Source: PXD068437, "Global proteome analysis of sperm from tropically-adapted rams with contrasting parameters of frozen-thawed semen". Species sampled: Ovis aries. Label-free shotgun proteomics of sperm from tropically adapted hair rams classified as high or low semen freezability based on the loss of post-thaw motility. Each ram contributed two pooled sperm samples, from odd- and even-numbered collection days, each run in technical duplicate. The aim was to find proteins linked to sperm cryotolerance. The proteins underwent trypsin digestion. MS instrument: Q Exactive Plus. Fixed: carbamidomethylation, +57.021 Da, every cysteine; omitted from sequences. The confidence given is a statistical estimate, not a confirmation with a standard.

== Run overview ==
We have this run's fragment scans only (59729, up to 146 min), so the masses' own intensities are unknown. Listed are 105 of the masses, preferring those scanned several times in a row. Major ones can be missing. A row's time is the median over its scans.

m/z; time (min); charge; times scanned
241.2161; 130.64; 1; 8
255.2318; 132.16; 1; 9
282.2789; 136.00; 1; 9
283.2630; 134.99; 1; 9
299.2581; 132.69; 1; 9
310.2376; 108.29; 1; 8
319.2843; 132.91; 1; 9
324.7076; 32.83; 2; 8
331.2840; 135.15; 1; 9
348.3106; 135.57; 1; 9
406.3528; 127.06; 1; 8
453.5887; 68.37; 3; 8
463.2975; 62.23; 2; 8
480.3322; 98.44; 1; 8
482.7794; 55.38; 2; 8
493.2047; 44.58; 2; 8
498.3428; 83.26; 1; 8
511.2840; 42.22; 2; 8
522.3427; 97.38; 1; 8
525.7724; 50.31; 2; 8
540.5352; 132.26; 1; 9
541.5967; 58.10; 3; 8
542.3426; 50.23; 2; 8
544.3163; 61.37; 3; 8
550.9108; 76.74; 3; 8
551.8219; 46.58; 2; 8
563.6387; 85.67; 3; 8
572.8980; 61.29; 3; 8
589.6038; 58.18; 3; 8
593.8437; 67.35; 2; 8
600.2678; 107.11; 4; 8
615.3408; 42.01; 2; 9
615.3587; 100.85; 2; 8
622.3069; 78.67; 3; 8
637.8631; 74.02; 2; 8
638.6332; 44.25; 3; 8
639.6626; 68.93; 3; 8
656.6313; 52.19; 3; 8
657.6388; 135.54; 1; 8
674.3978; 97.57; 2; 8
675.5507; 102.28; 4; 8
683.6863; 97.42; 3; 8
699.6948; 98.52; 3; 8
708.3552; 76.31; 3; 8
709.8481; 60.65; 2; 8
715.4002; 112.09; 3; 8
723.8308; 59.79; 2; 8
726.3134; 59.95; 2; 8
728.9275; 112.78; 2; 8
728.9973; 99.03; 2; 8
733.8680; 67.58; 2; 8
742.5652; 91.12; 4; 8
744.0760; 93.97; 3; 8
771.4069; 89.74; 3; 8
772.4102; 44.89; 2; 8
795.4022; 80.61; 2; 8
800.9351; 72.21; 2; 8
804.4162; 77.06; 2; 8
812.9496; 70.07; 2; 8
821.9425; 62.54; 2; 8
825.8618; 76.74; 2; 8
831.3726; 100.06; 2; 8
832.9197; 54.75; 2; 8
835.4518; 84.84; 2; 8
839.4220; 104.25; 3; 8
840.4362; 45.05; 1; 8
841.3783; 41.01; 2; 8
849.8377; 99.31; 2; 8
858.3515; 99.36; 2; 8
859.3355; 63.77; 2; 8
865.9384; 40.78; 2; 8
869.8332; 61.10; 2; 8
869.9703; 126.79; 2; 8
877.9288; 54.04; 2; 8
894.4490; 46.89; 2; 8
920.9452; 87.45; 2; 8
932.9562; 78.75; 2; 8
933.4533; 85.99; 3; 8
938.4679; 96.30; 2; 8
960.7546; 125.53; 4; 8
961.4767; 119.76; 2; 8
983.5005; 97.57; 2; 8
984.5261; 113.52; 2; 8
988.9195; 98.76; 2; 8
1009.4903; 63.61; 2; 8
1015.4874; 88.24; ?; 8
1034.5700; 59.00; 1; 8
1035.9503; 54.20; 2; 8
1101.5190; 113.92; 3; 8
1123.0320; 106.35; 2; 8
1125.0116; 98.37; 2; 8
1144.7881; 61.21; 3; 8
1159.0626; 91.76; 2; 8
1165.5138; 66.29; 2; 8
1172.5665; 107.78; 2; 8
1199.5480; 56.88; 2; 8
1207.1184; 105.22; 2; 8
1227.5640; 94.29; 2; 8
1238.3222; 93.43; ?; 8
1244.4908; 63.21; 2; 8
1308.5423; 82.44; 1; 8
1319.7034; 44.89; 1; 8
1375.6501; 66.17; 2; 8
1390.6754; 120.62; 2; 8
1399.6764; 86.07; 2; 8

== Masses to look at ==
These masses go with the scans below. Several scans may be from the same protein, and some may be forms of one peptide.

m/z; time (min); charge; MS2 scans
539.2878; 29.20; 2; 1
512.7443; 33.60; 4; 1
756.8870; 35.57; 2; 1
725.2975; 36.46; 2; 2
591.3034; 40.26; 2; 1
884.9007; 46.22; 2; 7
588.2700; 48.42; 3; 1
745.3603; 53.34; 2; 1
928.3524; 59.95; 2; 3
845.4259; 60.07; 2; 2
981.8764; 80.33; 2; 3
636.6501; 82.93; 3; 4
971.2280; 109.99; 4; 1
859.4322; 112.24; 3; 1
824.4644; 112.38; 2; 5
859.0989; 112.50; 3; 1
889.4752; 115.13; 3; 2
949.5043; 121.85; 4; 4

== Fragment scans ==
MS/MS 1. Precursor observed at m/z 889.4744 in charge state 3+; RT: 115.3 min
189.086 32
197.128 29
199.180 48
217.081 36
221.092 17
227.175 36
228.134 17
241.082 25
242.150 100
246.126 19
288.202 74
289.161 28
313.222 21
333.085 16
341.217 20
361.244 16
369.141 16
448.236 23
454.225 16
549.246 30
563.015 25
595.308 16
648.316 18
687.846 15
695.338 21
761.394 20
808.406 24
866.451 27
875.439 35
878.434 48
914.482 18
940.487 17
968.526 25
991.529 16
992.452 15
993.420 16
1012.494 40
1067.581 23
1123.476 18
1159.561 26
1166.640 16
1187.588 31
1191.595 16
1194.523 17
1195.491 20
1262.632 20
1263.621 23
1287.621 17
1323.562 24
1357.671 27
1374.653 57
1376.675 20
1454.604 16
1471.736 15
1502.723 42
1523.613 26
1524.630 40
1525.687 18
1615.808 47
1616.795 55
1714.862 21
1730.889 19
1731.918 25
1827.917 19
Candidate peptides:
1. VAAVQQEILVLQSQFHNLVMENR - almost certain
Protein: IQ motif containing D (IQCD, A0AC11C207)
Fragment assignments: b_3+ at 242.15, y_2+ at 289.16, a_4+ at 313.22, b_4+ at 341.22, y_4+ at 549.25, y_5+ at 648.32, y_11++ at 687.85, y_6+ at 761.39, y_13++ at 808.41, y_7+ at 875.44, y_15++ at 914.48, y_8+ at 1012.49, y_9+ at 1159.56, y_10+ at 1287.62, y_11+ at 1374.65, y_12+ at 1502.72, y_13+ at 1615.81, y_14+ at 1714.86, y_15+ at 1827.92

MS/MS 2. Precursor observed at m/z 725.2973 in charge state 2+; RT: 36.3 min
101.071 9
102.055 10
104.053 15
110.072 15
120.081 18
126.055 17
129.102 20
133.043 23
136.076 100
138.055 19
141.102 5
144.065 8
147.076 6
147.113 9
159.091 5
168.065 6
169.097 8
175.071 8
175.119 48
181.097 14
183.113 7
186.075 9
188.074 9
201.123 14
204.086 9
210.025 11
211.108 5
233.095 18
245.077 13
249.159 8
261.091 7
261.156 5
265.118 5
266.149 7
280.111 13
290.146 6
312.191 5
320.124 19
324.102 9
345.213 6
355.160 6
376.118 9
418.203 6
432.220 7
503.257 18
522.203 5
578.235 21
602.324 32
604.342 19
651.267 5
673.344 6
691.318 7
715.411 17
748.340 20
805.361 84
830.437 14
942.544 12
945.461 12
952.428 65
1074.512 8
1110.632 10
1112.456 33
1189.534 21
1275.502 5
Candidate peptides:
1. SSYCFGGICQDR - almost certain
Protein: Uncharacterized protein (LOC121818062, A0AC11CKX8)
Fragment assignments: immonium Q at 101.07, immonium F at 120.08, immonium C(cam) at 133.04, immonium Y at 136.08, a_2+ at 147.08, b_2+ at 175.07, y_1+ at 175.12, y_2+ at 290.15, b_3-H2O+ at 320.12, int. YC at 324.10, y_3+ at 418.20, y_4+ at 578.24, y_5+ at 691.32, y_6+ at 748.34, y_7+ at 805.36, y_8+ at 952.43, y_9+ at 1112.46

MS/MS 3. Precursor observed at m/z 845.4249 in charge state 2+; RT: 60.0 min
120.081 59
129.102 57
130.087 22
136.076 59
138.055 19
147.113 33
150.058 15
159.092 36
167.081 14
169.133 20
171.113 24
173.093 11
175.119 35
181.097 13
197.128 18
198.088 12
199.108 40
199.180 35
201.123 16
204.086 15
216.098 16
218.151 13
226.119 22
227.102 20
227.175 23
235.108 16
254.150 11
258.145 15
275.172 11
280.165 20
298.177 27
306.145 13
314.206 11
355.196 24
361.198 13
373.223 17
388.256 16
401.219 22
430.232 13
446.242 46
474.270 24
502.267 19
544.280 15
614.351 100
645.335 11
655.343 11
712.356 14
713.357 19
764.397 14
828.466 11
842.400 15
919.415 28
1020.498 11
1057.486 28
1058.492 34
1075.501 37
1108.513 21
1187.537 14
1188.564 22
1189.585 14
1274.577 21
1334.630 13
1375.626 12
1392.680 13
Candidate peptides:
1. TPVGFIGVGNMGNPMAK - almost certain
Protein: 3-hydroxyisobutyrate dehydrogenase, mitochondrial (JEQ12_015583, A0A6P7E1E3)
Fragment assignments: immonium F at 120.08, y_1-H2O+ at 129.10, y_1-NH3+ at 130.09, y_1+ at 147.11, a_2+ at 171.11, b_2-H2O+ at 181.10, b_2+ at 199.11, y_2-NH3+ at 201.12, y_2+ at 218.15, int. PVG at 254.15, b_3-H2O+ at 280.17, b_3+ at 298.18, b_4+ at 355.20, int. PVGF at 401.22, y_4+ at 446.24, a_5+ at 474.27, b_5+ at 502.27, b_9+ at 828.47, y_9+ at 919.42, y_11+ at 1075.50, y_14+ at 1392.68

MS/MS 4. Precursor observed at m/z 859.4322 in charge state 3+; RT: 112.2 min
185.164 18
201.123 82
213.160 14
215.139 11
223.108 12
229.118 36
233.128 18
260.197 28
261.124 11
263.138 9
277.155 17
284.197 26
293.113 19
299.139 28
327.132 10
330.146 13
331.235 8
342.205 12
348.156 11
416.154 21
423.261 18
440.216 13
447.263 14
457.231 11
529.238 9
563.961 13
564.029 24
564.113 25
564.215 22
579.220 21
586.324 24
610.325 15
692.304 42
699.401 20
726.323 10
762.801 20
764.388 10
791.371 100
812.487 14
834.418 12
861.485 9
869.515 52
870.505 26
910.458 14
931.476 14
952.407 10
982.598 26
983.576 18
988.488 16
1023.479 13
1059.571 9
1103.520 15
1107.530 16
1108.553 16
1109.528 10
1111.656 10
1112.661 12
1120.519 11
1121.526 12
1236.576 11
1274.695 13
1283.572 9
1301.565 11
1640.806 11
Candidate peptides:
1. YDHYLVPYSYYELGILYYLK isolated at M+1 - almost certain
Protein: Uncharacterized protein (A0AC11DSX8)
Fragment assignments: y_2+ at 260.20, int. LGI at 284.20, int. PYS-H2O at 330.15, int. PYS at 348.16, b_3+ at 416.15, y_3+ at 423.26, int. LYY at 440.22, int. GILY at 447.26, int. DHYL at 529.24, b_4+ at 579.22, y_4+ at 586.32, b_5+ at 692.30, y_5+ at 699.40, b_6+ at 791.37, y_6+ at 812.49, y_7+ at 869.52, y_8+ at 982.60, b_9-H2O+ at 1120.52, b_9-H2O+ iso1 at 1121.53, y_10+ at 1274.70, b_10-H2O+ at 1283.57

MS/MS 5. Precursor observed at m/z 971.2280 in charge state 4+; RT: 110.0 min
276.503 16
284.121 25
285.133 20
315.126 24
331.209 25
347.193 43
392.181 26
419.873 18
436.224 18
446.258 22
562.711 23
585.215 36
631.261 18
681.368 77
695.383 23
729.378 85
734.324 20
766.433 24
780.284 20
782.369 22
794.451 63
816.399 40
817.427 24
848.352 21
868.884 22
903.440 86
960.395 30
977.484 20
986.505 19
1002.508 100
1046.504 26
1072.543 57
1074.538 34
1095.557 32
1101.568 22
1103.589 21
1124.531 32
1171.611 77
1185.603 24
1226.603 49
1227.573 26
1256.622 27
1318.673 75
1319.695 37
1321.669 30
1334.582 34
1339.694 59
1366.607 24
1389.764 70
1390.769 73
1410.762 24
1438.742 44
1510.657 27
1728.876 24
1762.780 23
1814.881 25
Candidate peptides:
1. HGYPLIIYDVFPDACKEFLDAGEQVVSSPADVAEK isolated at M+2 - highly likely
Protein: 3-hydroxyisobutyrate dehydrogenase, mitochondrial (JEQ12_015583, A0A6P7E1E3)
Fragment assignments: int. PDA at 284.12, int. GEQ at 315.13, y_3+ at 347.19, int. IYD at 392.18, y_4+ at 446.26, b_6+ at 681.37, y_7+ at 729.38, b_7+ at 794.45, y_8+ at 816.40, y_9+ at 903.44, y_10+ at 1002.51, b_9+ at 1072.54, y_11+ at 1101.57, b_10+ at 1171.61, b_11+ at 1318.67

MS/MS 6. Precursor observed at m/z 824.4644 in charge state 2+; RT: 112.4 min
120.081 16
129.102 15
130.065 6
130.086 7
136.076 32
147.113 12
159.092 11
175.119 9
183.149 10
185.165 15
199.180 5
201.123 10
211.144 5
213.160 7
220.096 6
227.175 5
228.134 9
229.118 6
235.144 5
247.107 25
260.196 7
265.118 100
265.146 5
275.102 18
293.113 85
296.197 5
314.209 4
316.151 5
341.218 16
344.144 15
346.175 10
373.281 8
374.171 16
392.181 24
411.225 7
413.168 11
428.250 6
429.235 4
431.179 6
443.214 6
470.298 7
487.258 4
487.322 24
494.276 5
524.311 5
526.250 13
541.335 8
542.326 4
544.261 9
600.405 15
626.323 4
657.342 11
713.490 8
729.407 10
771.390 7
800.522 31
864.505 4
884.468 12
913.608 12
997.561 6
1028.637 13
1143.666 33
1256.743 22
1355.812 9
Candidate peptides:
1. EYVIDDISLLNLLK - almost certain
Protein: Uncharacterized protein (A0AC11DSX8)
Fragment assignments: y_1-H2O+ at 129.10, y_1-NH3+ at 130.09, immonium Y at 136.08, y_1+ at 147.11, int. VI-CO at 185.17, int. LL-CO at 199.18, int. IS at 201.12, int. VI at 213.16, int. LL at 227.18, int. LN at 228.13, int. ID at 229.12, y_2+ at 260.20, a_2+ at 265.12, b_2-H2O+ at 275.10, b_2+ at 293.11, int. ISL-H2O at 296.20, int. ISL at 314.21, int. DIS at 316.15, int. LLN at 341.22, int. IDD at 344.14, y_3+ at 373.28, b_3-H2O+ at 374.17, b_3+ at 392.18, int. SLLN at 428.25, int. DISL at 429.24, int. DDIS at 431.18, int. VIDD at 443.21, y_4-NH3+ at 470.30, b_4-H2O+ at 487.26, y_4+ at 487.32, y_5+ at 600.41, y_6+ at 713.49, y_7+ at 800.52, y_8+ at 913.61, y_9+ at 1028.64, y_10+ at 1143.67, y_11+ at 1256.74, y_12+ at 1355.81

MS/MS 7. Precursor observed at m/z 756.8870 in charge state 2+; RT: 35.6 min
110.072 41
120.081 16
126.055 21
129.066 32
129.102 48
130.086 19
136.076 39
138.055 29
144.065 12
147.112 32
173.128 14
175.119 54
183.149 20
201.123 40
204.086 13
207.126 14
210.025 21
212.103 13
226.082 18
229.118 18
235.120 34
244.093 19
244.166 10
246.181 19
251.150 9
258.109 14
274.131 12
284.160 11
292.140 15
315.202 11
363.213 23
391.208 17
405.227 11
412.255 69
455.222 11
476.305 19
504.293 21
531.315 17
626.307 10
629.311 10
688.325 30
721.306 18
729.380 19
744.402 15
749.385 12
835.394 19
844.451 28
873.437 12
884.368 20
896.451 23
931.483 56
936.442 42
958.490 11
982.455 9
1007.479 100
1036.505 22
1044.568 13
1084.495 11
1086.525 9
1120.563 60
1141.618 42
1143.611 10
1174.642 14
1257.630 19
Candidate peptides:
1. GAENPLSGQQGLDVK - almost certain
Protein: Coiled-coil domain-containing protein 27 (JEQ12_003774, A0A835ZXJ4)
Fragment assignments: b_2+ at 129.07, y_1-H2O+ at 129.10, y_1-NH3+ at 130.09, y_1+ at 147.11, y_2+ at 246.18, b_3+ at 258.11, y_5+ at 531.32, y_8+ at 844.45, y_9+ at 931.48, b_10+ at 982.46, y_10+ at 1044.57, y_11+ at 1141.62

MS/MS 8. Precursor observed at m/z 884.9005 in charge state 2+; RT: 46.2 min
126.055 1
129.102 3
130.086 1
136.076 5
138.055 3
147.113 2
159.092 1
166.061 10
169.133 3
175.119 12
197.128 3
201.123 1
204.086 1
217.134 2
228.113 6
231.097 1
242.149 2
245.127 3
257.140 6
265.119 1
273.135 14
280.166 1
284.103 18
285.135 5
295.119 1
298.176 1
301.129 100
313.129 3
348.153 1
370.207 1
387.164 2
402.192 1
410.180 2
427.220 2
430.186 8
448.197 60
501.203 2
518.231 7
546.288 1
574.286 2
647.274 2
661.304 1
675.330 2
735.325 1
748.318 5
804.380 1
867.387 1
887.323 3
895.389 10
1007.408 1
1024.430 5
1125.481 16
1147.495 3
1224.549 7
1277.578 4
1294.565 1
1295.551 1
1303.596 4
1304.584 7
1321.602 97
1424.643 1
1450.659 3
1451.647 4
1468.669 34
Candidate peptides: no reliable match

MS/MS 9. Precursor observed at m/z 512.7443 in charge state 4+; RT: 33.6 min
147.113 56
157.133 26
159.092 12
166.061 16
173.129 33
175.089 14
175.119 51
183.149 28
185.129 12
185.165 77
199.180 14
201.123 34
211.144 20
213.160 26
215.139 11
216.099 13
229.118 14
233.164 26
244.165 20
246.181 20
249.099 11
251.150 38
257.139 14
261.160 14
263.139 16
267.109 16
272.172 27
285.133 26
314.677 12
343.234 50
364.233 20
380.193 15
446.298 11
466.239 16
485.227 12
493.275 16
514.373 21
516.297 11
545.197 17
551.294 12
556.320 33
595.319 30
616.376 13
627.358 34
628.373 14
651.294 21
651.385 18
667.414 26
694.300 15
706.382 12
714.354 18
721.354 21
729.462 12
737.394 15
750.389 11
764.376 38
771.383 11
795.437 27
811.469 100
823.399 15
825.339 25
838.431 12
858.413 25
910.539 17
Candidate peptides:
1. LLHEYDQYQHCDSLVK - highly likely
Protein: Uncharacterized protein (LOC121818062, A0AC11CKX8)
Fragment assignments: y_1+ at 147.11, a_2+ at 199.18, y_4-NH3++ at 215.14, y_2+ at 246.18, b_3+ at 364.23, y_4+ at 446.30, y_8-NH3++ at 485.23, b_4+ at 493.28, y_6+ at 721.35, y_7+ at 858.41

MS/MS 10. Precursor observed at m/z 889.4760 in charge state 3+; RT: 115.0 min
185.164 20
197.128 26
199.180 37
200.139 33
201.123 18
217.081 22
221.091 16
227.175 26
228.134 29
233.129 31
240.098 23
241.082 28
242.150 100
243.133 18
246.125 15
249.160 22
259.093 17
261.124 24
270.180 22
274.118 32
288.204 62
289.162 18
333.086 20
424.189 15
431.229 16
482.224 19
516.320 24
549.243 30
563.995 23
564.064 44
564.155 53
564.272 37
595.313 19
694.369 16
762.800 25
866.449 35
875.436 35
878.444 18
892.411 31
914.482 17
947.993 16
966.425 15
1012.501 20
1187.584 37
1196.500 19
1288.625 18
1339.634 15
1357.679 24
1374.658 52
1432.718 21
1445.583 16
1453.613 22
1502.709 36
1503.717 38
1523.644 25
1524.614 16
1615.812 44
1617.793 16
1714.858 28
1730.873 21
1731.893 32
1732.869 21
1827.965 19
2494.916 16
The same precursor as scan 1 and at about the same time. Recurring here: scan 1's y_4+, y_7+, y_8+, y_11+, y_12+, y_13+, y_14+ and y_15++.
Candidate peptides:
1. VAAVQQEILVLQSQFHNLVMENR - highly likely
Protein: IQ motif containing D (IQCD, A0AC11C207)
Fragment assignments: b_3+ at 242.15, y_2+ at 289.16, y_4+ at 549.24, y_7+ at 875.44, y_15++ at 914.48, y_8+ at 1012.50, y_11+ at 1374.66, y_12+ at 1502.71, y_12+ iso1 at 1503.72, y_13+ at 1615.81, y_14+ at 1714.86, y_15+ at 1827.97

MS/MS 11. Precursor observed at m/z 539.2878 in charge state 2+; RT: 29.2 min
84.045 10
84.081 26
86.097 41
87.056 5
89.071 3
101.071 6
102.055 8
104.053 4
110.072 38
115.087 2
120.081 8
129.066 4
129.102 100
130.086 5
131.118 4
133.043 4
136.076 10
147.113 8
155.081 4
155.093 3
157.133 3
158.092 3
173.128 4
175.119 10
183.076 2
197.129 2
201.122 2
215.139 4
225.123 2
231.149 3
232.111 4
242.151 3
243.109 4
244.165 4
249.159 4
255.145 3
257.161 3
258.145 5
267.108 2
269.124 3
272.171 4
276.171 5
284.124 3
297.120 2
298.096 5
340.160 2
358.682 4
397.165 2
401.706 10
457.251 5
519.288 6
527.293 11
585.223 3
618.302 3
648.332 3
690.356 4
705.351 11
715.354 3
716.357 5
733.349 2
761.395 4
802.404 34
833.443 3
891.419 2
Candidate peptides:
1. KTSAYGPPTR - almost certain
Protein: Wbp11/ELF5/Saf1 N-terminal domain-containing protein (JEQ12_014915, A0A6P3E877)
Fragment assignments: immonium K-NH3 at 84.08, immonium Y at 136.08, y_1-NH3+ at 158.09, y_1+ at 175.12, y_5-H2O++ at 255.15, y_2+ at 276.17, b_8++ at 401.71, y_5+ at 527.29, y_6+ at 690.36, b_7+ at 705.35, y_7+ at 761.40, b_8+ at 802.40

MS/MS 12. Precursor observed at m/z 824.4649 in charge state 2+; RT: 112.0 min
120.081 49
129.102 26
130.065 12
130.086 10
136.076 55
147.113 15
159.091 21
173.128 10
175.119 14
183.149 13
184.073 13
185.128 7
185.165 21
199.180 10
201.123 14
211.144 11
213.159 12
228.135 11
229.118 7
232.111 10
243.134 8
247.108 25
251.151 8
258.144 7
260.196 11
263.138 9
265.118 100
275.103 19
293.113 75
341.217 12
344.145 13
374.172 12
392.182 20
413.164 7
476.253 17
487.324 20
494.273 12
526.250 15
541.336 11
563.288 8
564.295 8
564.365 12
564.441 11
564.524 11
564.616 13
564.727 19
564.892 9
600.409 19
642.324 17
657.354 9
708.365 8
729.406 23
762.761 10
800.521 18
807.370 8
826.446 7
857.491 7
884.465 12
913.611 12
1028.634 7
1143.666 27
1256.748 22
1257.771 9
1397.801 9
The same precursor as scan 6 and at about the same time. Recurring here: that scan's y_2+, y_4+, y_5+, y_7+, y_8+, y_9+, y_10+ and y_11+.
Candidate peptides:
1. EYVIDDISLLNLLK - almost certain
Protein: Uncharacterized protein (A0AC11DSX8)
Fragment assignments: y_1-H2O+ at 129.10, y_1-NH3+ at 130.09, immonium Y at 136.08, y_1+ at 147.11, int. IS-CO at 173.13, int. VI-CO at 185.17, int. IS at 201.12, int. VI at 213.16, int. LN at 228.14, int. ID at 229.12, y_2+ at 260.20, int. YV at 263.14, a_2+ at 265.12, b_2-H2O+ at 275.10, b_2+ at 293.11, int. LLN at 341.22, int. IDD at 344.15, b_3-H2O+ at 374.17, b_3+ at 392.18, y_4+ at 487.32, y_5+ at 600.41, y_7+ at 800.52, y_8+ at 913.61, y_9+ at 1028.63, y_10+ at 1143.67, y_11+ at 1256.75

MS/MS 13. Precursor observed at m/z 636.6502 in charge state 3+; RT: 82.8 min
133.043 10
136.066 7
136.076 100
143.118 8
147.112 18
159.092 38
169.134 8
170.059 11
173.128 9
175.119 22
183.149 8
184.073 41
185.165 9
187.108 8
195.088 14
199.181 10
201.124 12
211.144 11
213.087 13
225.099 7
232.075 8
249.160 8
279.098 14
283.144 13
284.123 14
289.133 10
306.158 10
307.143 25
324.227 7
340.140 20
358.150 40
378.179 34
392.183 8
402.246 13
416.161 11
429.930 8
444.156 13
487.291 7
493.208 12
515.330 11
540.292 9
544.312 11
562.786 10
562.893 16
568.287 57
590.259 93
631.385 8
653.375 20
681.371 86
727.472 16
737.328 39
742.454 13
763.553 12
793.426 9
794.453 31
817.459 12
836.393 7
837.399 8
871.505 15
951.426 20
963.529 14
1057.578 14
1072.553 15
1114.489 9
Candidate peptides:
1. HGYPLIIYDVFPDACK - almost certain
Protein: 3-hydroxyisobutyrate dehydrogenase, mitochondrial (JEQ12_015583, A0A6P7E1E3)
Fragment assignments: immonium C(cam) at 133.04, immonium Y at 136.08, y_1+ at 147.11, int. PL-CO at 183.15, b_2+ at 195.09, int. PL at 211.14, int. PD at 213.09, int. AC at 232.08, int. YD at 279.10, int. PDA at 284.12, y_2-H2O+ at 289.13, y_2+ at 307.14, int. PLI at 324.23, b_3-H2O+ at 340.14, b_3+ at 358.15, y_3+ at 378.18, int. IYD at 392.18, int. PDAC at 444.16, int. YPLI at 487.29, y_4+ at 493.21, a_5+ at 540.29, b_5+ at 568.29, y_5+ at 590.26, a_6+ at 653.38, b_6+ at 681.37, y_6+ at 737.33, b_7+ at 794.45, y_7+ at 836.39, y_7+ iso1 at 837.40, y_8+ at 951.43, b_9+ at 1072.55, y_9+ at 1114.49

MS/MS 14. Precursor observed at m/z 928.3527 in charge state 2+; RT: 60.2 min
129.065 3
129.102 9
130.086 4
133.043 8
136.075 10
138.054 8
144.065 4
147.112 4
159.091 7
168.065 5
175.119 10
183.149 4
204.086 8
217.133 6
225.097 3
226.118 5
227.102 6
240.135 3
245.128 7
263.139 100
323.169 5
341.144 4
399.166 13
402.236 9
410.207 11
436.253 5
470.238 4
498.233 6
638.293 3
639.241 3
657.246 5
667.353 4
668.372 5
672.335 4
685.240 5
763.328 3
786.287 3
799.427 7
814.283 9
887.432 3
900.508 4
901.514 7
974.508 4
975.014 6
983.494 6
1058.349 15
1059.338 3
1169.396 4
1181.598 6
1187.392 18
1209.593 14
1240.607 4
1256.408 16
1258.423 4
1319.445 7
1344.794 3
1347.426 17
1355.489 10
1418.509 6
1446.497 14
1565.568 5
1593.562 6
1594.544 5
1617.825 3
Candidate peptides: unidentified

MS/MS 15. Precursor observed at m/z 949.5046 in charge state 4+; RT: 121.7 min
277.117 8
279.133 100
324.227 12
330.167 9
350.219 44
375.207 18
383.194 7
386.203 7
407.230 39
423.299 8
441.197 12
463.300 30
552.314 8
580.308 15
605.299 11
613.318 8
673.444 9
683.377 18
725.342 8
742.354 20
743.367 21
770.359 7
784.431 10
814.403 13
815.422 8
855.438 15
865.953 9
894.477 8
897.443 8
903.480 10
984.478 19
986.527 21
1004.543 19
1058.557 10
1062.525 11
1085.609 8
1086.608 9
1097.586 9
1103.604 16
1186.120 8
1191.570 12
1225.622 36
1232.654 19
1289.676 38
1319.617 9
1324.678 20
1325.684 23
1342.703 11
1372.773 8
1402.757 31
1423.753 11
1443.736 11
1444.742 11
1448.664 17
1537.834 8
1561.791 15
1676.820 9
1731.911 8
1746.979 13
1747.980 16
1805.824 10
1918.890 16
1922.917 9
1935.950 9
Candidate peptides: no peptide assigned

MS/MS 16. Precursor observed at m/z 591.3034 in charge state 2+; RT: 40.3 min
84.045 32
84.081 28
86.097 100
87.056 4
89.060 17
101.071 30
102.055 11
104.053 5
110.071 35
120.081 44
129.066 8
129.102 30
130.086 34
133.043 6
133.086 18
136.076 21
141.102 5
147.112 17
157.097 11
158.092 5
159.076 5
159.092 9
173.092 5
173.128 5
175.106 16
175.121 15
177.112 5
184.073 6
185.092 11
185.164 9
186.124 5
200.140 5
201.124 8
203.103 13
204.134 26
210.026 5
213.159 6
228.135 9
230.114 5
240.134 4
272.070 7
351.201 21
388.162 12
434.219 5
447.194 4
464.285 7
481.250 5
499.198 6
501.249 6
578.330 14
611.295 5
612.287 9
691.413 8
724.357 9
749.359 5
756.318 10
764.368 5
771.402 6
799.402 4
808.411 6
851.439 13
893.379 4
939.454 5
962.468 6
Candidate peptides:
1. TTQCINLFGK - almost certain
Protein: Uncharacterized protein (LOC121818062, A0AC11CKX8)
Fragment assignments: immonium Q-NH3 at 84.05, immonium K-NH3 at 84.08, immonium L/I at 86.10, immonium N at 87.06, immonium Q at 101.07, immonium F at 120.08, y_1-H2O+ at 129.10, y_1-NH3+ at 130.09, immonium C(cam) at 133.04, y_1+ at 147.11, a_2+ at 175.11, b_2-H2O+ at 185.09, y_2-H2O+ at 186.12, int. IN-CO at 200.14, b_2+ at 203.10, y_2+ at 204.13, int. IN at 228.14, int. TQ at 230.11, y_3+ at 351.20, int. CIN at 388.16, y_4+ at 464.29, int. CINL at 501.25, y_5+ at 578.33, y_6+ at 691.41, y_7+ at 851.44, y_8-NH3+ at 962.47

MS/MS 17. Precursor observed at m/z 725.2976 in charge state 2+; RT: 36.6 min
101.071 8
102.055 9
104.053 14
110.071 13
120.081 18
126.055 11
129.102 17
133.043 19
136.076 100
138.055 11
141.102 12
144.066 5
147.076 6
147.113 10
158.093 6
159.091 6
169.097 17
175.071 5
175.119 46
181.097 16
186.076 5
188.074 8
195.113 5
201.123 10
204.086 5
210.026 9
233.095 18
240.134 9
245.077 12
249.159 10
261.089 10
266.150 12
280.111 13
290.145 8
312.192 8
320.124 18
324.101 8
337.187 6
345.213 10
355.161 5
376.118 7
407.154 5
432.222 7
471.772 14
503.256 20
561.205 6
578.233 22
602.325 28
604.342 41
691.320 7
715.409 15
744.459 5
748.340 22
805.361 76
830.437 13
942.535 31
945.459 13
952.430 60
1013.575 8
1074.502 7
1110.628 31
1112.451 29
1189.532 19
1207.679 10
The same precursor as scan 2 and at about the same time. The peaks in common include that scan's y_1+, y_2+, y_4+, y_5+, y_6+, y_7+, y_8+ and y_9+.
Candidate peptides:
1. SSYCFGGICQDR - almost certain
Protein: Uncharacterized protein (LOC121818062, A0AC11CKX8)
Fragment assignments: immonium Q at 101.07, immonium F at 120.08, immonium C(cam) at 133.04, immonium Y at 136.08, a_2+ at 147.08, y_1-NH3+ at 158.09, b_2+ at 175.07, y_1+ at 175.12, y_2+ at 290.15, b_3-H2O+ at 320.12, int. YC at 324.10, y_4-NH3+ at 561.21, y_4+ at 578.23, y_5+ at 691.32, y_6+ at 748.34, y_7+ at 805.36, y_8+ at 952.43, y_9+ at 1112.45

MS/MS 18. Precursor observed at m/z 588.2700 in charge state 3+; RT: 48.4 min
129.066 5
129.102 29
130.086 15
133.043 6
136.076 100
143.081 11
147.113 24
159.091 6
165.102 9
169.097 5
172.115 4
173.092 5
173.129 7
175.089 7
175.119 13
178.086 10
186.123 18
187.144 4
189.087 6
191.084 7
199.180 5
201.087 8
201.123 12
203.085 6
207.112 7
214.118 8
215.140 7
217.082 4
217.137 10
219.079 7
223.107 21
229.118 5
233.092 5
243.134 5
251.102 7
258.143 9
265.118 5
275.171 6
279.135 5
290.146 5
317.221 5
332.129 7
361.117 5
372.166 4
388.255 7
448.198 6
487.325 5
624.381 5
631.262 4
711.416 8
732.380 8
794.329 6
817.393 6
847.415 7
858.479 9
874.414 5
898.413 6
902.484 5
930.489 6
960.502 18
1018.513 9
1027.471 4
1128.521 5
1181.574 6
Candidate peptides:
1. YSMAEYCFSHVIQK - almost certain
Protein: Uncharacterized protein (A0AC11DSX8)
Fragment assignments: y_1-H2O+ at 129.10, y_1-NH3+ at 130.09, immonium C(cam) at 133.04, immonium Y at 136.08, y_1+ at 147.11, a_2+ at 223.11, b_2-H2O+ at 233.09, b_2+ at 251.10, y_2-NH3+ at 258.14, y_2+ at 275.17, int. MAE at 332.13, int. FSH at 372.17, y_3+ at 388.26, y_4+ at 487.33, y_5+ at 624.38, y_6+ at 711.42, y_7+ at 858.48, y_8+ at 1018.51, y_9+ at 1181.57

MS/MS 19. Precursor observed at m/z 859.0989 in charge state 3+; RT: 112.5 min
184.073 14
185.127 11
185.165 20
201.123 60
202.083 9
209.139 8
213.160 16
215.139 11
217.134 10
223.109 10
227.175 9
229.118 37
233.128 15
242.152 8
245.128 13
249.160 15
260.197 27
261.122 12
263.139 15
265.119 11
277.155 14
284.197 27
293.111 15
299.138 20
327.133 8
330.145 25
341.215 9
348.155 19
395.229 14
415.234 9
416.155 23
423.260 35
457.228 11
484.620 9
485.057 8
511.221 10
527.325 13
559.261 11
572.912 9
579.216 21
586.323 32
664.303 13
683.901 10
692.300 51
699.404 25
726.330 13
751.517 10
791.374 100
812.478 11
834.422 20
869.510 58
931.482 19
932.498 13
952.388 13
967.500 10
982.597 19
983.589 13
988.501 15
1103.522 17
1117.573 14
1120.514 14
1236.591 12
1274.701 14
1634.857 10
Candidate peptides:
1. YDHYLVPYSYYELGILYYLK - almost certain
Protein: Uncharacterized protein (A0AC11DSX8)
Fragment assignments: y_2+ at 260.20, int. LGI at 284.20, int. PYS-H2O at 330.15, int. PYS at 348.16, b_3+ at 416.16, y_3+ at 423.26, int. PYSY at 511.22, b_4+ at 579.22, y_4+ at 586.32, a_5+ at 664.30, b_5+ at 692.30, y_5+ at 699.40, b_6+ at 791.37, y_6+ at 812.48, y_7+ at 869.51, y_8+ at 982.60, b_9-H2O+ at 1120.51, y_10+ at 1274.70

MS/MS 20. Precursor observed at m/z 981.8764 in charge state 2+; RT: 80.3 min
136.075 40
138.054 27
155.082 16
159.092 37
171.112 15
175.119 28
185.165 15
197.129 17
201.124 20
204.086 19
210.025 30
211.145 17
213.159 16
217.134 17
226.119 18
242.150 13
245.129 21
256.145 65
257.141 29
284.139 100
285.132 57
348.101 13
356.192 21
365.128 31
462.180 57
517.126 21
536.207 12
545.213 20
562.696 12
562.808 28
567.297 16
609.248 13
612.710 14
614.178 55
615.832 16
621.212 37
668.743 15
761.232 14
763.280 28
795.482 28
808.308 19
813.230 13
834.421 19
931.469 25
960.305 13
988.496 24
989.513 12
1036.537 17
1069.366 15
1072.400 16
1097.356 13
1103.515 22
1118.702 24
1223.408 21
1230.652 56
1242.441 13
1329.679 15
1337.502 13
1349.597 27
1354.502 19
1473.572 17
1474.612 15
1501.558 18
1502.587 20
Candidate peptides: no peptide assigned

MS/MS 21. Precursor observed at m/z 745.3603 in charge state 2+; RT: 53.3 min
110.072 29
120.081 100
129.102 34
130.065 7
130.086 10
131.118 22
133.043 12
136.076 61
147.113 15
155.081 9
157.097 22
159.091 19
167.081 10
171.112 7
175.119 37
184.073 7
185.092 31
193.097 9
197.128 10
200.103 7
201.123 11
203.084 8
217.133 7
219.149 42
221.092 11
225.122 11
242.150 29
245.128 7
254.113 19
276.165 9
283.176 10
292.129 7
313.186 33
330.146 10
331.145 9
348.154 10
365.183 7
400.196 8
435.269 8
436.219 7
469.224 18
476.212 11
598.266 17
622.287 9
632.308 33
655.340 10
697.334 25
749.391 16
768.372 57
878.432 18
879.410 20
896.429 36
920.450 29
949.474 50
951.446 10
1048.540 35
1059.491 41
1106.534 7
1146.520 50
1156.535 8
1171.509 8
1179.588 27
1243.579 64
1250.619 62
Candidate peptides:
1. FVPSYQAVEYMR - almost certain
Protein: N(4)-(Beta-N-acetylglucosaminyl)-L-asparaginase (JEQ12_013132, A0A836CPQ7)
Fragment assignments: immonium F at 120.08, immonium Y at 136.08, int. PS-CO at 157.10, int. PS-H2O at 167.08, int. AV at 171.11, y_1+ at 175.12, int. PS at 185.09, int. VP at 197.13, int. QA at 200.10, a_2+ at 219.15, int. YQ at 292.13, int. PSY-H2O at 330.15, int. PSY at 348.15, y_3+ at 469.22, int. PSYQ at 476.21, y_4+ at 598.27, y_10++ at 622.29, y_5+ at 697.33, y_6+ at 768.37, y_7-NH3+ at 879.41, y_7+ at 896.43, y_8+ at 1059.49, y_9+ at 1146.52, y_10+ at 1243.58

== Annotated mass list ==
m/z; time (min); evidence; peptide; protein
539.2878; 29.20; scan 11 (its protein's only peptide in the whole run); KTSAYGPPTR; Wbp11/ELF5/Saf1 N-terminal domain-containing protein (A0A6P3E877) (rests on one peptide)
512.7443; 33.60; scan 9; LLHEYDQYQHCDSLVK; Uncharacterized protein (A0AC11CKX8)
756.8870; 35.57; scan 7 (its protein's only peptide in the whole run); GAENPLSGQQGLDVK; Coiled-coil domain-containing protein 27 (A0A835ZXJ4) (rests on one peptide)
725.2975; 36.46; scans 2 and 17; SSYCFGGICQDR; Uncharacterized protein (A0AC11CKX8)
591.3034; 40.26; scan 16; TTQCINLFGK; Uncharacterized protein (A0AC11CKX8)
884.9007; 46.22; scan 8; unlabelled; -
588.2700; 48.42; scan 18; YSMAEYCFSHVIQK; Uncharacterized protein (A0AC11DSX8)
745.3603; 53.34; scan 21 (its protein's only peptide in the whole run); FVPSYQAVEYMR; N(4)-(Beta-N-acetylglucosaminyl)-L-asparaginase (A0A836CPQ7) (rests on one peptide)
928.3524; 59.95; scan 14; unlabelled; -
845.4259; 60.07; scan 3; TPVGFIGVGNMGNPMAK; 3-hydroxyisobutyrate dehydrogenase, mitochondrial (A0A6P7E1E3)
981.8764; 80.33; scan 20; unlabelled; -
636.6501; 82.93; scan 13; HGYPLIIYDVFPDACK; 3-hydroxyisobutyrate dehydrogenase, mitochondrial (A0A6P7E1E3)
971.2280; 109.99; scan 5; HGYPLIIYDVFPDACKEFLDAGEQVVSSPADVAEK isolated at M+2; 3-hydroxyisobutyrate dehydrogenase, mitochondrial (A0A6P7E1E3)
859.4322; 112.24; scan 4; YDHYLVPYSYYELGILYYLK isolated at M+1; Uncharacterized protein (A0AC11DSX8)
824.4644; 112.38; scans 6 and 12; EYVIDDISLLNLLK; Uncharacterized protein (A0AC11DSX8)
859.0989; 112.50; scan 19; YDHYLVPYSYYELGILYYLK; Uncharacterized protein (A0AC11DSX8)
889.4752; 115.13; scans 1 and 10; VAAVQQEILVLQSQFHNLVMENR; IQCD
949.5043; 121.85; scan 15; unlabelled; -

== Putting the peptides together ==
- Scans 2, 9, 16 and 17: 3 peptides of Uncharacterized protein (LOC121818062, A0AC11CKX8). These scans cover residues 491-512 and 612-627 of its 747 residues.
- Scans 3, 5 and 13: 3 peptides of 3-hydroxyisobutyrate dehydrogenase, mitochondrial (JEQ12_015583, A0A6P7E1E3). These scans cover residues 40-56 and 61-95 of its 336 residues.
- Scans 4, 6, 12, 18 and 19: 3 peptides of Uncharacterized protein (A0AC11DSX8). These scans cover residues 484-497, 507-520 and 526-545 of its 587 residues.